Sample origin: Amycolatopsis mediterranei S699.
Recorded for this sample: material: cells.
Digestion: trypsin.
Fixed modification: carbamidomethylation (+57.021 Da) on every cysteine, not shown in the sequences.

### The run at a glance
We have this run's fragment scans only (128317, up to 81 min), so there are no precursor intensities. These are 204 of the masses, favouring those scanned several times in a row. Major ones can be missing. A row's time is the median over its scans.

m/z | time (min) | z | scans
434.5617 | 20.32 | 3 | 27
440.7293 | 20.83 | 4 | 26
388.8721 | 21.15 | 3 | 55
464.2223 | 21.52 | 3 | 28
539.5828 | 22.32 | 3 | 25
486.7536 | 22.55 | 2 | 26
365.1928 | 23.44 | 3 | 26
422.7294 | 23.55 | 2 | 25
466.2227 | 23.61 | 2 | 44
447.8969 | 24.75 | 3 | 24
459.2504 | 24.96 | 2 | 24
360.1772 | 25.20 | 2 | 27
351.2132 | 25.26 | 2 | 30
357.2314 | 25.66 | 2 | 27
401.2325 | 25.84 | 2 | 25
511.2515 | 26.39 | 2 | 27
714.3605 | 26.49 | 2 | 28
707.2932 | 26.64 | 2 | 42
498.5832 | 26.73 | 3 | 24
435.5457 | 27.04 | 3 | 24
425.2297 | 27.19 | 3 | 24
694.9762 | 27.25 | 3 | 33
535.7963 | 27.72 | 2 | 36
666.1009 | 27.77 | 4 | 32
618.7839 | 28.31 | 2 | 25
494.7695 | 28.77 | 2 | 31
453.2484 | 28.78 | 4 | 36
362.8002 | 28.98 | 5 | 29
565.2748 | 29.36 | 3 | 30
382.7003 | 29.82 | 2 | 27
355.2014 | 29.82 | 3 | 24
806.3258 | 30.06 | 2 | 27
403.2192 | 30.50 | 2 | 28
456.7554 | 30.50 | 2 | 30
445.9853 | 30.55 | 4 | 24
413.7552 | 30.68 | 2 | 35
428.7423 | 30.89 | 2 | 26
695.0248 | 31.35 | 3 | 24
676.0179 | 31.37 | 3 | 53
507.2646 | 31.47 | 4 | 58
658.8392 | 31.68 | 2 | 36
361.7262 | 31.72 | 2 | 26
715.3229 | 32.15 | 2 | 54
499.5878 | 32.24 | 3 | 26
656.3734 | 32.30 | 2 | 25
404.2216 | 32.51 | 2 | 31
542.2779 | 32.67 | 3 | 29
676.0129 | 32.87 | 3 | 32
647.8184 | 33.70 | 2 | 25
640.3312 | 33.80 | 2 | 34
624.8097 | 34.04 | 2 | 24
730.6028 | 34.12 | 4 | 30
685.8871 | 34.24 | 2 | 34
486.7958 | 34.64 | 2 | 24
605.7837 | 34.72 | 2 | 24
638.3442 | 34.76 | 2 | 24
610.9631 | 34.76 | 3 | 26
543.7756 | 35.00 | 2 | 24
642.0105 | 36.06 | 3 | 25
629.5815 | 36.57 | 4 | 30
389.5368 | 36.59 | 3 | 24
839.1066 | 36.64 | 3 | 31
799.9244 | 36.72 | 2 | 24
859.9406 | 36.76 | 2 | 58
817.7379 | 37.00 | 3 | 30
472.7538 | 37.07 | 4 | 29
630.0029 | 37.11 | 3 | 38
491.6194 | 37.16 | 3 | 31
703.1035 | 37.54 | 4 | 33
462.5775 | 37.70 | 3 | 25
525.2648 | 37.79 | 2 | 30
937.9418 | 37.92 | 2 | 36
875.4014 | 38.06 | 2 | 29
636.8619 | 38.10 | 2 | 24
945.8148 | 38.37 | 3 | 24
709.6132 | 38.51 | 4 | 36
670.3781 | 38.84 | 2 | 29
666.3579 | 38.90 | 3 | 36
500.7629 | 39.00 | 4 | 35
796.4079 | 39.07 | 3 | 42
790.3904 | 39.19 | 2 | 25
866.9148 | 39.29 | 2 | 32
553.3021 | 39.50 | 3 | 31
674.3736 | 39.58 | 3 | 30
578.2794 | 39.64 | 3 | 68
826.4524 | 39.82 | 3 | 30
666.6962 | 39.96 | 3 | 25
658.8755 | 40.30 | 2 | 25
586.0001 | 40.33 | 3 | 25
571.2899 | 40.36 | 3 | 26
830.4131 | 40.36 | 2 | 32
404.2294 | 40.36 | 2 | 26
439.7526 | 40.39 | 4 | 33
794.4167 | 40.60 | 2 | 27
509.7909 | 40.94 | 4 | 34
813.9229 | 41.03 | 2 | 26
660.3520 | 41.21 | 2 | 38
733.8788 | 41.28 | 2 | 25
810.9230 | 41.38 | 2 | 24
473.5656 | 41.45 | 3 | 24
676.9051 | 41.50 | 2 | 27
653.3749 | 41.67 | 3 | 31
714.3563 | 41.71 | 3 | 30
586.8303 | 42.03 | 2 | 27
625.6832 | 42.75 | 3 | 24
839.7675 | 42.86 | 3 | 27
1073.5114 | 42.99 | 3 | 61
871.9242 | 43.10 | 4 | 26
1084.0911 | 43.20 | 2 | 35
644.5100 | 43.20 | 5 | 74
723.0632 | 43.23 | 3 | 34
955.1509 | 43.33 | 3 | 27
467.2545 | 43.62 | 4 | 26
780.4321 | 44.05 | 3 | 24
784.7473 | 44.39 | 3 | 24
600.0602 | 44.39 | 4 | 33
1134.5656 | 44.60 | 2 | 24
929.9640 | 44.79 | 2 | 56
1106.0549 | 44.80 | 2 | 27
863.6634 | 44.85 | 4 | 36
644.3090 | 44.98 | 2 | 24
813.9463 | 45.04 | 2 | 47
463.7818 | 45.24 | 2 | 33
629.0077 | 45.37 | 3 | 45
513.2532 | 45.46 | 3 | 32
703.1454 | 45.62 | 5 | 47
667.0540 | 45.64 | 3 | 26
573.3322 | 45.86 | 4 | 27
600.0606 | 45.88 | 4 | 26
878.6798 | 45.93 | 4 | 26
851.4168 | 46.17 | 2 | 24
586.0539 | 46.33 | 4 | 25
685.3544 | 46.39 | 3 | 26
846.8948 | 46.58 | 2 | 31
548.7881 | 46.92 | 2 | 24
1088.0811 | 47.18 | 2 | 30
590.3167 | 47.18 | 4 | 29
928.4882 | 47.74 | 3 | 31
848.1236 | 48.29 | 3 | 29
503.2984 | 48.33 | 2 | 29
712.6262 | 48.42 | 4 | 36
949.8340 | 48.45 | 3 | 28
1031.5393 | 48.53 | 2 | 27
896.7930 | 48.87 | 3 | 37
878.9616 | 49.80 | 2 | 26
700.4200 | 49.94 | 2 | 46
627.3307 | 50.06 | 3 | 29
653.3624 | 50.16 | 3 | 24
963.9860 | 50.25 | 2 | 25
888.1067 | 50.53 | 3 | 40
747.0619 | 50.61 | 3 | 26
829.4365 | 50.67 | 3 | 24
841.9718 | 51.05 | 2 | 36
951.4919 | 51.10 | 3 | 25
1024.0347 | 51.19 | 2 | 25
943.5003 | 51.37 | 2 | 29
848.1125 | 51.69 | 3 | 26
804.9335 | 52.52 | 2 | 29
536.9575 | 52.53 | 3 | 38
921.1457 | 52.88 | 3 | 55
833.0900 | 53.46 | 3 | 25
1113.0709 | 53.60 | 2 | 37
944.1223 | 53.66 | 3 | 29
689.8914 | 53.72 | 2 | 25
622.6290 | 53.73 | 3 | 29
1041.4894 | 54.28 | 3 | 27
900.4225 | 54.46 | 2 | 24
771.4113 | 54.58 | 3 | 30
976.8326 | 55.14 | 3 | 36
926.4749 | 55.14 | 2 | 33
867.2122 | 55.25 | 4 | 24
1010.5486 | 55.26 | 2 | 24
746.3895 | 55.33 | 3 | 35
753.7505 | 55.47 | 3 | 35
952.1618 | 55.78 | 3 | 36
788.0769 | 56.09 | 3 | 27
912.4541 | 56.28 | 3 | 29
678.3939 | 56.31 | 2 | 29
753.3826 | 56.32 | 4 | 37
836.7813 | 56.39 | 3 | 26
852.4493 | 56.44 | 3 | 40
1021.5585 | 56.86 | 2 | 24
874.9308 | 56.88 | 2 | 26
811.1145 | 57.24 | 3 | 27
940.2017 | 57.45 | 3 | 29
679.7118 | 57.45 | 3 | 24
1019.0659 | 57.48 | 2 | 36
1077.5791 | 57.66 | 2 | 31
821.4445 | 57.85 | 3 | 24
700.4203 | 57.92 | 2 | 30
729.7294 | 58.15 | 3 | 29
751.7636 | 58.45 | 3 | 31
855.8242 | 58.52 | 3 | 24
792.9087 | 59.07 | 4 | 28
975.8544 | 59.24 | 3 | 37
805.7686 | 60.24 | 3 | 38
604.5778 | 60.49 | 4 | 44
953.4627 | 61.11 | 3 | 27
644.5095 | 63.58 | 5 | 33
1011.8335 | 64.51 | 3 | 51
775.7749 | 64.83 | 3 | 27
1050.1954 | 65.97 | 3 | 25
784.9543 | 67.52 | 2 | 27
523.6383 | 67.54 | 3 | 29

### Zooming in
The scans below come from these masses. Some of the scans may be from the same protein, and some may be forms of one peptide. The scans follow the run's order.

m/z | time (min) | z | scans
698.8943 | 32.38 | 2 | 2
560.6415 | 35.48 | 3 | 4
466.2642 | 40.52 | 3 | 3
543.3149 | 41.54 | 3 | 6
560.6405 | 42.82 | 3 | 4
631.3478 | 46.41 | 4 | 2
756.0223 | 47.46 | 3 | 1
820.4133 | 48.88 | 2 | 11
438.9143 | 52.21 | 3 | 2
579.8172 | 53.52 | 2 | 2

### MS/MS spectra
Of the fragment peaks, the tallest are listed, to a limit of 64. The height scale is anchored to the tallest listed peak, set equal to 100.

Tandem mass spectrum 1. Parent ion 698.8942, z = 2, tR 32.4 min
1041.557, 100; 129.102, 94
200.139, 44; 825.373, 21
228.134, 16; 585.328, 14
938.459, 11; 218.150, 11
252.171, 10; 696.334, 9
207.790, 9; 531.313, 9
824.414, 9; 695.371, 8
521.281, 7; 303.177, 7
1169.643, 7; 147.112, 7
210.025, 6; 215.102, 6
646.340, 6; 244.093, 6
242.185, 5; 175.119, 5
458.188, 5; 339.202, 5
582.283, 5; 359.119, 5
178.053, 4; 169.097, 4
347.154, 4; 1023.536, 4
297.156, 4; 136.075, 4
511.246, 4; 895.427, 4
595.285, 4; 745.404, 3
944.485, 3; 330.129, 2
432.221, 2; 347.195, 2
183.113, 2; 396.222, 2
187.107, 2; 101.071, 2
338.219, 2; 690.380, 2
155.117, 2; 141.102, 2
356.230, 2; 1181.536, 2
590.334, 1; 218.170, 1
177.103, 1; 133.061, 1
Likeliest peptide: NLKPAQVDALEAK
Probability correct: 0.99
From: Integral membrane protein (RAM_06250, A0A9R0NSF2)
Fragment assignments:
imm. Q: 101.07
y1-H2O: 129.10
int. PA-CO: 141.10
y1: 147.11
int. PA: 169.10
int. VD-CO: 187.11
a2: 200.14
int. VD: 215.10
y2: 218.15
b2: 228.13
int. LK: 242.19
int. PAQ: 297.16
b3-H2O: 338.22
b3-NH3: 339.20
y3: 347.20
b3: 356.23
int. PAQV: 396.22
y10++: 521.28
y5: 531.31
y11++: 585.33
y6: 646.34
precursor-NH3++: 690.38
y7: 745.40
y10-H2O: 1023.54
y10: 1041.56
y11: 1169.64

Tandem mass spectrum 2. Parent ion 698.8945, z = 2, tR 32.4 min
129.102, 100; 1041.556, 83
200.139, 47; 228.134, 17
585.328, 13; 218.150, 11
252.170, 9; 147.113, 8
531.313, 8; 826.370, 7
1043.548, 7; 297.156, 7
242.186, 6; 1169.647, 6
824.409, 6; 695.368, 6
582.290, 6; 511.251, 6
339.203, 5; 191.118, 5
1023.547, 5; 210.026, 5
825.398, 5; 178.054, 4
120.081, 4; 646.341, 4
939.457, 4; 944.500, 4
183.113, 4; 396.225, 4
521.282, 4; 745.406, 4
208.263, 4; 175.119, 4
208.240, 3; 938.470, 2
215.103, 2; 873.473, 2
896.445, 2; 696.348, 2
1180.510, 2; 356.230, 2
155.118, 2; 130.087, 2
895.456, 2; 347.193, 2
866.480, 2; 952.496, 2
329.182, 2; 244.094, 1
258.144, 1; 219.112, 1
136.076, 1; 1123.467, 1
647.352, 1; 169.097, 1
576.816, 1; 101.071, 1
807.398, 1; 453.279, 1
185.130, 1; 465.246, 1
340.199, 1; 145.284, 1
Same precursor as scan 1 and at about the same time. The peaks in common include scan 1's y3, y5, y6, y7, y10, y10++, y11 and y11++.
Likeliest peptide: NLKPAQVDALEAK
Probability correct: 0.99
From: Integral membrane protein (RAM_06250, A0A9R0NSF2)
Fragment assignments:
imm. Q: 101.07
y1-H2O: 129.10
y1-NH3: 130.09
y1: 147.11
int. PA: 169.10
int. AL: 185.13
a2: 200.14
int. VD: 215.10
y2: 218.15
b2: 228.13
int. LK: 242.19
int. PAQ: 297.16
y3-H2O: 329.18
b3-NH3: 339.20
y3: 347.19
b3: 356.23
int. PAQV: 396.23
b4: 453.28
int. PAQVD: 511.25
y10++: 521.28
y5: 531.31
y11-NH3++: 576.82
int. PAQVDA: 582.29
y11++: 585.33
y6: 646.34
y7: 745.41
b8: 866.48
y8: 873.47
y9: 944.50
y10-H2O: 1023.55
y10: 1041.56
y11: 1169.65

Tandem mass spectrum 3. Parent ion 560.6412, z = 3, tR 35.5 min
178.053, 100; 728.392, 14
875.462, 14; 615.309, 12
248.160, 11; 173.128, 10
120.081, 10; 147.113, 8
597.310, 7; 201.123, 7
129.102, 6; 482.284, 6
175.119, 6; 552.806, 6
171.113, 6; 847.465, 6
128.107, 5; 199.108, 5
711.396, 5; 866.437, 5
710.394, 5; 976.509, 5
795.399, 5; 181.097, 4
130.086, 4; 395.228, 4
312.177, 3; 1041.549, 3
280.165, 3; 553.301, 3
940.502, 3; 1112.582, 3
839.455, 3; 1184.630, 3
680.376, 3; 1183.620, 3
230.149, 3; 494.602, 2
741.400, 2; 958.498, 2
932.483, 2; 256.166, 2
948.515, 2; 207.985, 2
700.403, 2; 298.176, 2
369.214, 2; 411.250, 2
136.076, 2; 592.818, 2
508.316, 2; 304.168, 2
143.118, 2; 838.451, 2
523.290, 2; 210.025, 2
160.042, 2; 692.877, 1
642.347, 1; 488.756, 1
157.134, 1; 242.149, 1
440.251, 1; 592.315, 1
Likeliest peptide: VTPTVAATTQLDAVHR
Probability correct: 0.99
From: Integral membrane protein (RAM_06250, A0A9R0NSF2)
Fragment assignments:
a2: 173.13
y1: 175.12
b2: 201.12
b3-H2O: 280.17
b3: 298.18
y2: 312.18
y3: 411.25
y4: 482.28
y5: 597.31
y6: 710.39
y7: 838.45

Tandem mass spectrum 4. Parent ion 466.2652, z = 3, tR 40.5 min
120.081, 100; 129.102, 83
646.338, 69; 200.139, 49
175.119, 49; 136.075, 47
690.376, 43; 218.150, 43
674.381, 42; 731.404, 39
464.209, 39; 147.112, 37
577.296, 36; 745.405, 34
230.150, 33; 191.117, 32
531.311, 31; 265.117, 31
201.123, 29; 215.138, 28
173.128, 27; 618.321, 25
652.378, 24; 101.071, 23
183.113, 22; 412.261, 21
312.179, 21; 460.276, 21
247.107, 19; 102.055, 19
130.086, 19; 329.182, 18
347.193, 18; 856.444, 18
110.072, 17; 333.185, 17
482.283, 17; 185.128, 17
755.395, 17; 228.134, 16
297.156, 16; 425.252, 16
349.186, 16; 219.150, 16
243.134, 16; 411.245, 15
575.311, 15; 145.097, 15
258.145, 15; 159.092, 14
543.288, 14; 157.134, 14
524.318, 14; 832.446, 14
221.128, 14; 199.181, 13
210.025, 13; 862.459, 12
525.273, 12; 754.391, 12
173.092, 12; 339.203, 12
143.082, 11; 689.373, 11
Same neutral mass as scan 1, at another charge, but 8 min later. The peaks in common include that scan's b2, y1, y2, y3, y5, y6 and y7.
Likeliest peptide: NLKPAQVDALEAK
Probability correct: 0.99
From: Integral membrane protein (RAM_06250, A0A9R0NSF2)
Fragment assignments:
imm. Q: 101.07
imm. E: 102.06
y1-H2O: 129.10
y1-NH3: 130.09
y1: 147.11
a2: 200.14
y2-NH3: 201.12
y2: 218.15
b2: 228.13
int. PAQ: 297.16
y3-H2O: 329.18
b3-NH3: 339.20
y3: 347.19
int. KPAQ: 425.25
y4: 460.28
b5: 524.32
y5: 531.31
y6: 646.34
b6: 652.38
y7: 745.41
y8-NH3: 856.44

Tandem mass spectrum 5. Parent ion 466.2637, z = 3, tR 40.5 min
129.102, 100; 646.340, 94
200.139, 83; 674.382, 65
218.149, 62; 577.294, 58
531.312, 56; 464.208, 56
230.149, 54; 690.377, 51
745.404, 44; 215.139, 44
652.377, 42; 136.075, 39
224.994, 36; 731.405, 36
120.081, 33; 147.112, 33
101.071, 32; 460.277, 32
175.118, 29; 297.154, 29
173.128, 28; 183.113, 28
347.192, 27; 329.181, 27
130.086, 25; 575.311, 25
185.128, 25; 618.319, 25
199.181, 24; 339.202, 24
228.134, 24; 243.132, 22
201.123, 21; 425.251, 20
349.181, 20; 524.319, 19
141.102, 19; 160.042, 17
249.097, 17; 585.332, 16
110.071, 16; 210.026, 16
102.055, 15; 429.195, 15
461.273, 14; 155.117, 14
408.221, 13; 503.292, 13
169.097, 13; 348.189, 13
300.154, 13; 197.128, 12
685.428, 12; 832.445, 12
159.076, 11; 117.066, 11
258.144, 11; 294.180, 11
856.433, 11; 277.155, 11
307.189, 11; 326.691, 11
The same precursor as scan 4 and at about the same time. Shared peaks include that scan's b6, y1, y2, y3, y4, y5, y6 and y7.
Likeliest peptide: NLKPAQVDALEAK
Probability correct: 0.99
From: Integral membrane protein (RAM_06250, A0A9R0NSF2)
Fragment assignments:
imm. Q: 101.07
imm. E: 102.06
y1-H2O: 129.10
y1-NH3: 130.09
y1: 147.11
a2: 200.14
y2-NH3: 201.12
y2: 218.15
b2: 228.13
int. PAQ: 297.15
int. DAL: 300.15
b6++: 326.69
y3-H2O: 329.18
b3-NH3: 339.20
y3: 347.19
int. KPAQ: 425.25
int. DALE: 429.20
y4: 460.28
b5: 524.32
y5: 531.31
y11++: 585.33
y6: 646.34
b6: 652.38
y7: 745.40
y8-NH3: 856.43
Likely also present: EILLDSSR (2+), giving y1 175.12, b2 243.13, y3 349.18, y4 464.21, y5 577.29, y6 690.38

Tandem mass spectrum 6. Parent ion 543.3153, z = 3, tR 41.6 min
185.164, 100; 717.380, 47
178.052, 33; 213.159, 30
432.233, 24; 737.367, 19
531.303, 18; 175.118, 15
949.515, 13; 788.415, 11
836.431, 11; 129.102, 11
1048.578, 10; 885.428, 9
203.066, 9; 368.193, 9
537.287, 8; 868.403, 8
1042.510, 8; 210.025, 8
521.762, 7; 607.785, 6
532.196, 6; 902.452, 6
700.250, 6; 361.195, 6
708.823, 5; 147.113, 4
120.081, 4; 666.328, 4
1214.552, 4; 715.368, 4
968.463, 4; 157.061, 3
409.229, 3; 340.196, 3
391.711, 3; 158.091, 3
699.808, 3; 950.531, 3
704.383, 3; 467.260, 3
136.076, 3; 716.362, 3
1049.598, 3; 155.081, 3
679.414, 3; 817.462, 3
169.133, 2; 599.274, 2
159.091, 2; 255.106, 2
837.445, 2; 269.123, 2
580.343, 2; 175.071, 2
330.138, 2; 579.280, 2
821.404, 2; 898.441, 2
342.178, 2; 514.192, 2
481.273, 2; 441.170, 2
Likeliest peptide: VLGGPGVVLVAEGAPHR
Probability correct: 0.99
From: Integral membrane protein (RAM_06250, A0A9R0NSF2)
Fragment assignments:
int. GP: 155.08
y1-NH3: 158.09
y1: 175.12
a2: 185.16
b2: 213.16
int. GGPG: 269.12
y3: 409.23
b6: 481.27
y5: 537.29
b7: 580.34
y6: 666.33
b8: 679.41
y7: 737.37
y8: 836.43
y9: 949.52
y10: 1048.58

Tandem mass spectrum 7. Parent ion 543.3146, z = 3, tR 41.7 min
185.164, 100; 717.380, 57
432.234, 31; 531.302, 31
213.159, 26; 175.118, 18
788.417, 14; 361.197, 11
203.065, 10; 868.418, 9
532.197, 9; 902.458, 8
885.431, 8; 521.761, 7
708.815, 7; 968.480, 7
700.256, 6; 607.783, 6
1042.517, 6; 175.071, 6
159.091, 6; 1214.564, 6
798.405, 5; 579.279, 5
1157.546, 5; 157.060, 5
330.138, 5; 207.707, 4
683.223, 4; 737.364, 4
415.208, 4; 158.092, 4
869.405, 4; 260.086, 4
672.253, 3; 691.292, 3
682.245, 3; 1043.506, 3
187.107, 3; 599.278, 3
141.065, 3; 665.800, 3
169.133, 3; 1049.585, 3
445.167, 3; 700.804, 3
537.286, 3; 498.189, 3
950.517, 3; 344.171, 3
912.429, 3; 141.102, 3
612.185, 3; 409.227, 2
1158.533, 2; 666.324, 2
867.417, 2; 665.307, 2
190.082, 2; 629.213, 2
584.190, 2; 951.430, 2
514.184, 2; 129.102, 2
The same precursor as scan 6 and at about the same time. The peaks in common include that scan's b2, y1, y3, y5, y6 and y7.
Likeliest peptide: VLGGPGVVLVAEGAPHR
Probability correct: 0.90
From: Integral membrane protein (RAM_06250, A0A9R0NSF2)
Fragment assignments:
y1-NH3: 158.09
y1: 175.12
a2: 185.16
b2: 213.16
y3: 409.23
y5: 537.29
y6: 666.32
y7: 737.36

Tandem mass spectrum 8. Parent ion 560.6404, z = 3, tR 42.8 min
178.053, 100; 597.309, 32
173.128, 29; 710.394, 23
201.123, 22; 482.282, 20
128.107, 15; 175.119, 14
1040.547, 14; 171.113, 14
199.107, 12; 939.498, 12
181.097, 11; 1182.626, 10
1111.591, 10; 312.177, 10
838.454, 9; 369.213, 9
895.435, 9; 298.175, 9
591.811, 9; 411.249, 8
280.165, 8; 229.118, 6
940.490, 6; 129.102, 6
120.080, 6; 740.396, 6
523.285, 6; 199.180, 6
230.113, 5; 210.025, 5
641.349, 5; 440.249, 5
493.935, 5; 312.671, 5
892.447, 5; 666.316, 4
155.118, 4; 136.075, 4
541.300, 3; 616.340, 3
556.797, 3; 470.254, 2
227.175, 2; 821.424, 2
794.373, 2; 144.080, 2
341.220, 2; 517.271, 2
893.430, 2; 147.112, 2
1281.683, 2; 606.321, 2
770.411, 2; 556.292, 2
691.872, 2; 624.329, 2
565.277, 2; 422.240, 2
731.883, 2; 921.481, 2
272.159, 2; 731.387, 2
The same precursor as scan 3, but 7 min later. Shared peaks include scan 3's b3, y1, y2, y3, y4, y5, y6 and y7.
Likeliest peptide: VTPTVAATTQLDAVHR
Probability correct: 0.99
From: Integral membrane protein (RAM_06250, A0A9R0NSF2)
Fragment assignments:
int. VA: 171.11
a2: 173.13
y1: 175.12
int. TP-H2O: 181.10
int. TP: 199.11
b2: 201.12
int. LD: 229.12
int. TQ: 230.11
int. TVA: 272.16
b3-H2O: 280.17
b3: 298.18
y2: 312.18
int. PTVA: 369.21
y3: 411.25
int. PTVAA: 440.25
y8++: 470.25
y4: 482.28
y14+++: 493.94
int. PTVAAT: 541.30
y10++: 556.29
y10++ isotope: 556.80
y11++: 591.81
y5: 597.31
y12++: 641.35
y13++: 691.87
y6: 710.39
y14-H2O++: 731.39
y14-NH3++: 731.88
y14++: 740.40
y7-NH3: 821.42
y7: 838.45
y8-H2O: 921.48
y8: 939.50
y9: 1040.55
y10: 1111.59
y11: 1182.63
y12: 1281.68

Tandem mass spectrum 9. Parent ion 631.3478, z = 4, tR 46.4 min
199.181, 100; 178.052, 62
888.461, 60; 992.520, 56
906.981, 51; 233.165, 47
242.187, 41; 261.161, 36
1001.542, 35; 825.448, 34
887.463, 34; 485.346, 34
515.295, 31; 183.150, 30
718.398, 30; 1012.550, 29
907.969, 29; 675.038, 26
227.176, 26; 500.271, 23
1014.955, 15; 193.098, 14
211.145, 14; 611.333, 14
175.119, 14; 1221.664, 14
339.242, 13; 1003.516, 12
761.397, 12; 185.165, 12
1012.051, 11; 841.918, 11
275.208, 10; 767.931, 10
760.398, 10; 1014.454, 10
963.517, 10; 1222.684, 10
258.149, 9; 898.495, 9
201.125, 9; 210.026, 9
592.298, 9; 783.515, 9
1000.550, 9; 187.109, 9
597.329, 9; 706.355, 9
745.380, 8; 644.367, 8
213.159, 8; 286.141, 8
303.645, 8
Likeliest peptide: LIGDTPIYDVTIGHEDGQLPLKK
Probability correct: 0.90
From: Integral membrane protein (RAM_06250, A0A9R0NSF2)
Fragment assignments:
a2: 199.18
b2: 227.18
y2: 275.21
int. IGD: 286.14
int. PLK: 339.24
y4: 485.35
b5: 500.27
b6: 597.33
y11++: 611.33
y18+++: 675.04
y13++: 718.40
y14++: 767.93
y7: 783.52
y15++: 825.45
y16++: 906.98
y17++: 963.52
y18++: 1012.05
y11: 1221.66

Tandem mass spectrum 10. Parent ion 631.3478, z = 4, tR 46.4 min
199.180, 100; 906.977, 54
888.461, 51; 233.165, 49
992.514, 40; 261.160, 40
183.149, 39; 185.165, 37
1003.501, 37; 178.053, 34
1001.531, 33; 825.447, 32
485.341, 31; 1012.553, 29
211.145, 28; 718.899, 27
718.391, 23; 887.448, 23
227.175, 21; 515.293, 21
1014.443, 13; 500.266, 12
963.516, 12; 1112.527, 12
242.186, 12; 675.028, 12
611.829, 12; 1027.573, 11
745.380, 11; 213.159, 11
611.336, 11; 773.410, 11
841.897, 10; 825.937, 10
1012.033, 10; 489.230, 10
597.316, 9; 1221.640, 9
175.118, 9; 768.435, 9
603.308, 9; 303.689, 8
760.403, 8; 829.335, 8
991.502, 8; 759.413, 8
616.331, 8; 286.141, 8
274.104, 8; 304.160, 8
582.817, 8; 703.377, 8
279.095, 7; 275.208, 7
The same precursor as scan 9 and at about the same time. Shared peaks include scan 9's y11, y11++, y13++, y15++, y16++, y17++, y18++ and y18+++.
Likeliest peptide: LIGDTPIYDVTIGHEDGQLPLKK
Probability correct: 0.90
From: Integral membrane protein (RAM_06250, A0A9R0NSF2)
Fragment assignments:
a2: 199.18
b2: 227.18
int. GDT: 274.10
y2: 275.21
y4: 485.34
int. PIYD: 489.23
b5: 500.27
y10++: 582.82
b6: 597.32
y11++: 611.34
y18+++: 675.03
y13++: 718.39
y13++ isotope: 718.90
y14-NH3++: 759.41
y15++: 825.45
y16++: 906.98
y17++: 963.52
y18++: 1012.03
y9: 1027.57
y11: 1221.64

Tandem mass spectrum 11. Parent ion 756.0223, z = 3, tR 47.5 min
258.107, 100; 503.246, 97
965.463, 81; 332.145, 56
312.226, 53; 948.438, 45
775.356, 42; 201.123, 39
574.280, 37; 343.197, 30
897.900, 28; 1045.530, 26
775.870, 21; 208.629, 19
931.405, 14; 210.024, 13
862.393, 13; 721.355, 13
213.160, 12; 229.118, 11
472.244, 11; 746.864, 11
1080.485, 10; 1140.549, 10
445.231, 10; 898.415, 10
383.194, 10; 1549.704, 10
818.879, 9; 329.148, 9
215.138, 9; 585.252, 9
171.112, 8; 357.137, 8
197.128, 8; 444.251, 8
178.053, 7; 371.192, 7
Likeliest peptide: AADITASSPDEKDPFFAPSGDK
Probability correct: 0.99
From: Phenylacetic acid degradation protein PaaB (RAM_07950, A0A9R0U722)
Fragment assignments:
int. IT-H2O: 197.13
int. DI-CO: 201.12
int. IT: 215.14
int. DI: 229.12
b3: 258.11
a4: 343.20
int. PSGD: 357.14
b4: 371.19
b5: 472.24
y5: 503.25
y6: 574.28
int. PDEKD: 585.25
y7: 721.36
y14++: 775.36
y15++: 818.88
y16++: 862.39
y17++: 897.90
y18++: 948.44
y9: 965.46
y10: 1080.49
y14: 1549.70

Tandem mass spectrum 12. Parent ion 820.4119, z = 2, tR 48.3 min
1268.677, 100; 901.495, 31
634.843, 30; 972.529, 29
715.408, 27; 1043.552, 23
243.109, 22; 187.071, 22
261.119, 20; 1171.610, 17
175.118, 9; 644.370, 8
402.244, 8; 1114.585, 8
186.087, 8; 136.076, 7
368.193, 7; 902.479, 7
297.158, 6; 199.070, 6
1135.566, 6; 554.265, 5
Likeliest peptide: ADGQPGAAAWALENLR
Probability correct: 0.99
From: Integral membrane protein (RAM_06250, A0A9R0NSF2)
Fragment assignments:
y1: 175.12
int. GQ: 186.09
b2: 187.07
int. PGAAA: 368.19
y3: 402.24
y12++: 634.84
y5: 644.37
y6: 715.41
y7: 901.50
y8: 972.53
y9: 1043.55
y10: 1114.59
y11: 1171.61
y12: 1268.68

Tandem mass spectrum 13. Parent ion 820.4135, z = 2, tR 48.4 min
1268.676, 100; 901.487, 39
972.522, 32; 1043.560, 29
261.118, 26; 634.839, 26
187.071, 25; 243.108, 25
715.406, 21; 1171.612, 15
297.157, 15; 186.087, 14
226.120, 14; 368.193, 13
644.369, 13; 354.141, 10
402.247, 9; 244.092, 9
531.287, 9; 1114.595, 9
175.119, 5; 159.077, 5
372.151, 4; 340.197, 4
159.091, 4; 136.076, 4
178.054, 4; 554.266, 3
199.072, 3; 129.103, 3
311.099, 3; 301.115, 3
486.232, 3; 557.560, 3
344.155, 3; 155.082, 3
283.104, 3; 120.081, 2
Same precursor as scan 12 and at about the same time. Shared peaks include that scan's y6, y7, y8, y9, y10, y11, y12 and y12++.
Likeliest peptide: ADGQPGAAAWALENLR
Probability correct: 0.99
From: Integral membrane protein (RAM_06250, A0A9R0NSF2)
Fragment assignments:
int. PG: 155.08
a2: 159.08
imm. W: 159.09
y1: 175.12
int. GQ: 186.09
b2: 187.07
int. QP: 226.12
b3: 244.09
int. PGAA: 297.16
int. DGQ: 301.12
a4: 344.16
b4-H2O: 354.14
int. PGAAA: 368.19
b4: 372.15
y3: 402.25
y4: 531.29
y12++: 634.84
y5: 644.37
y6: 715.41
y7: 901.49
y8: 972.52
y9: 1043.56
y10: 1114.60
y11: 1171.61
y12: 1268.68

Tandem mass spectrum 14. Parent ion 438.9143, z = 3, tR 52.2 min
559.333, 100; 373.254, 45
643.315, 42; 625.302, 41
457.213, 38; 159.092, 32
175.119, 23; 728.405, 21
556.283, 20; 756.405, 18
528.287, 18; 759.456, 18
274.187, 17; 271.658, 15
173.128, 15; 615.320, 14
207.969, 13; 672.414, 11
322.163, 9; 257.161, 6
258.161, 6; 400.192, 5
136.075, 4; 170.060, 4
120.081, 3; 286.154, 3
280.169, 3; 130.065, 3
Likeliest peptide: RNEGVSIWVVR
Probability correct: 0.99
From: Phenylacetic acid degradation protein PaaB (RAM_07950, A0A9R0U722)
Fragment assignments:
imm. W: 159.09
y1: 175.12
y2-NH3: 257.16
int. WV-CO: 258.16
y4-NH3++: 271.66
y2: 274.19
y4++: 280.17
int. WV: 286.15
b6++: 322.16
y3: 373.25
b3: 400.19
b4: 457.21
a5: 528.29
b5: 556.28
y4: 559.33
a6: 615.32
b6-H2O: 625.30
b6: 643.32
y5: 672.41
a7: 728.41
b7: 756.41
y6: 759.46

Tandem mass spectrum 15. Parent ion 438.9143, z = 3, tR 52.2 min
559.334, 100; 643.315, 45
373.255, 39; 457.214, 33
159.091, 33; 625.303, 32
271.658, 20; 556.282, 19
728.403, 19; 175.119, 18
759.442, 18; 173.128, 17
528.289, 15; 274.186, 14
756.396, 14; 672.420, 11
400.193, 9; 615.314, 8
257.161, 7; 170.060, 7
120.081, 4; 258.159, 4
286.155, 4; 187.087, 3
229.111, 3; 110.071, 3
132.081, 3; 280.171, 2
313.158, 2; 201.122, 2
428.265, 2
Same precursor as scan 14 and at about the same time. Recurring here: scan 14's b7, y1, y2, y3, y4, y4++, y5 and y6.
Likeliest peptide: RNEGVSIWVVR
Probability correct: 0.99
From: Phenylacetic acid degradation protein PaaB (RAM_07950, A0A9R0U722)
Fragment assignments:
imm. W: 159.09
int. SI-CO: 173.13
y1: 175.12
int. SI: 201.12
b4++: 229.11
y2-NH3: 257.16
int. WV-CO: 258.16
y4-NH3++: 271.66
y2: 274.19
y4++: 280.17
int. WV: 286.16
b6-H2O++: 313.16
y3: 373.26
b3: 400.19
b4: 457.21
a5: 528.29
b5: 556.28
y4: 559.33
b6-H2O: 625.30
b6: 643.32
y5: 672.42
a7: 728.40
b7: 756.40
y6: 759.44

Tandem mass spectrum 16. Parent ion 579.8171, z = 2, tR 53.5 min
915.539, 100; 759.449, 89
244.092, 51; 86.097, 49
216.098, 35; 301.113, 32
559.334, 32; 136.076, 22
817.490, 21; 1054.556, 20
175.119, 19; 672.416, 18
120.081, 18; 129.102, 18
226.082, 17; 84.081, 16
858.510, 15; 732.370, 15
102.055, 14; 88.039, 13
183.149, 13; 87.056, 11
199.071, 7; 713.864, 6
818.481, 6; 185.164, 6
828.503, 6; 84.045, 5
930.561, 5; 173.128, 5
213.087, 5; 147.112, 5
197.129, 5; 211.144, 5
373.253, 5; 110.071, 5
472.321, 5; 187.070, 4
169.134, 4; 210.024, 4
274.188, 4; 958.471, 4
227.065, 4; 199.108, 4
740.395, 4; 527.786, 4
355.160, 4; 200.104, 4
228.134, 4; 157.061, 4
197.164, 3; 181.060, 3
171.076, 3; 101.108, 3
Relative to scan 14, the neutral mass is about 156.10 Da lighter. Shared peaks include that scan's y1, y2, y3, y4, y5 and y6. Shifted by that mass: scan 14's b3 to 244.09 (b2 here), b4 to 301.11 (b3 here).
Likeliest peptide: NEGVSIWVVR
Probability correct: 0.99
From: Phenylacetic acid degradation protein PaaB (RAM_07950, A0A9R0U722)
Fragment assignments:
imm. E-H2O: 84.05
imm. L/I: 86.10
a1: 87.06
imm. E: 102.06
y1: 175.12
int. EG: 187.07
a2: 216.10
b2-H2O: 226.08
b2-NH3: 227.07
b2: 244.09
y2: 274.19
b3: 301.11
y3: 373.25
y4: 559.33
y5: 672.42
y6: 759.45
y7: 858.51
y8: 915.54

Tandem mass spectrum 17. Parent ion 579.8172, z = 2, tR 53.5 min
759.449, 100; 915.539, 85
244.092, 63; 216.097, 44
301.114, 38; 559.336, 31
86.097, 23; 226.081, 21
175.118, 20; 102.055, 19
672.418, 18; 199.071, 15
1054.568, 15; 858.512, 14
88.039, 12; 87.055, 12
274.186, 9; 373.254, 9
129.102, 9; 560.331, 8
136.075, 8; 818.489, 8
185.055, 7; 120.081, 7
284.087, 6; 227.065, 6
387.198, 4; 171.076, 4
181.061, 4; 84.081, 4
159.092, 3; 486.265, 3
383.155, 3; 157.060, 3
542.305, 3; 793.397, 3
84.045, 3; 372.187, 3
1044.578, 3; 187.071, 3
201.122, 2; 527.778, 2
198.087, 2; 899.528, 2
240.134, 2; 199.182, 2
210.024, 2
Same precursor as scan 16 and at about the same time. Recurring here: that scan's y1, y2, y3, y4, y5, y6, y7 and y8.
Likeliest peptide: NEGVSIWVVR
Probability correct: 0.99
From: Phenylacetic acid degradation protein PaaB (RAM_07950, A0A9R0U722)
Fragment assignments:
imm. E-H2O: 84.05
imm. L/I: 86.10
a1: 87.06
imm. E: 102.06
imm. W: 159.09
y1: 175.12
int. EG: 187.07
int. SI: 201.12
a2: 216.10
b2-H2O: 226.08
b2-NH3: 227.07
b2: 244.09
y2: 274.19
b3-NH3: 284.09
b3: 301.11
y3: 373.25
b4-NH3: 383.16
y4-NH3: 542.31
y4: 559.34
y5: 672.42
y6: 759.45
y7: 858.51
y8: 915.54
y9: 1044.58

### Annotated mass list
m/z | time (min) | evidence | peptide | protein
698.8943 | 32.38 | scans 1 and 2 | NLKPAQVDALEAK | Integral membrane protein (A0A9R0NSF2)
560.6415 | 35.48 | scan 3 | VTPTVAATTQLDAVHR | Integral membrane protein (A0A9R0NSF2)
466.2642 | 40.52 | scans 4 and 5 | NLKPAQVDALEAK | Integral membrane protein (A0A9R0NSF2)
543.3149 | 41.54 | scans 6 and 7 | VLGGPGVVLVAEGAPHR | Integral membrane protein (A0A9R0NSF2)
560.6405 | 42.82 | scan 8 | VTPTVAATTQLDAVHR | Integral membrane protein (A0A9R0NSF2)
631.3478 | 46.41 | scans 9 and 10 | LIGDTPIYDVTIGHEDGQLPLKK | Integral membrane protein (A0A9R0NSF2)
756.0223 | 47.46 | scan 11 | AADITASSPDEKDPFFAPSGDK | Phenylacetic acid degradation protein PaaB (A0A9R0U722)
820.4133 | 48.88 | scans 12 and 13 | ADGQPGAAAWALENLR | Integral membrane protein (A0A9R0NSF2)
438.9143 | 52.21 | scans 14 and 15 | RNEGVSIWVVR | Phenylacetic acid degradation protein PaaB (A0A9R0U722)
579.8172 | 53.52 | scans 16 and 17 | NEGVSIWVVR | Phenylacetic acid degradation protein PaaB (A0A9R0U722)

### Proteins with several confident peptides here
- Scans 1, 2, 3, 4, 5, 6, 7, 8, 9, 10, 12 and 13: 5 peptides of Integral membrane protein (RAM_06250, A0A9R0NSF2). These scans cover residues 98-113, 118-150, 165-187 and 198-210 of its 242 residues.
- Scans 11, 14, 15, 16 and 17: 3 peptides of Phenylacetic acid degradation protein PaaB (RAM_07950, A0A9R0U722). These scans cover residues 69-101 of its 118 residues.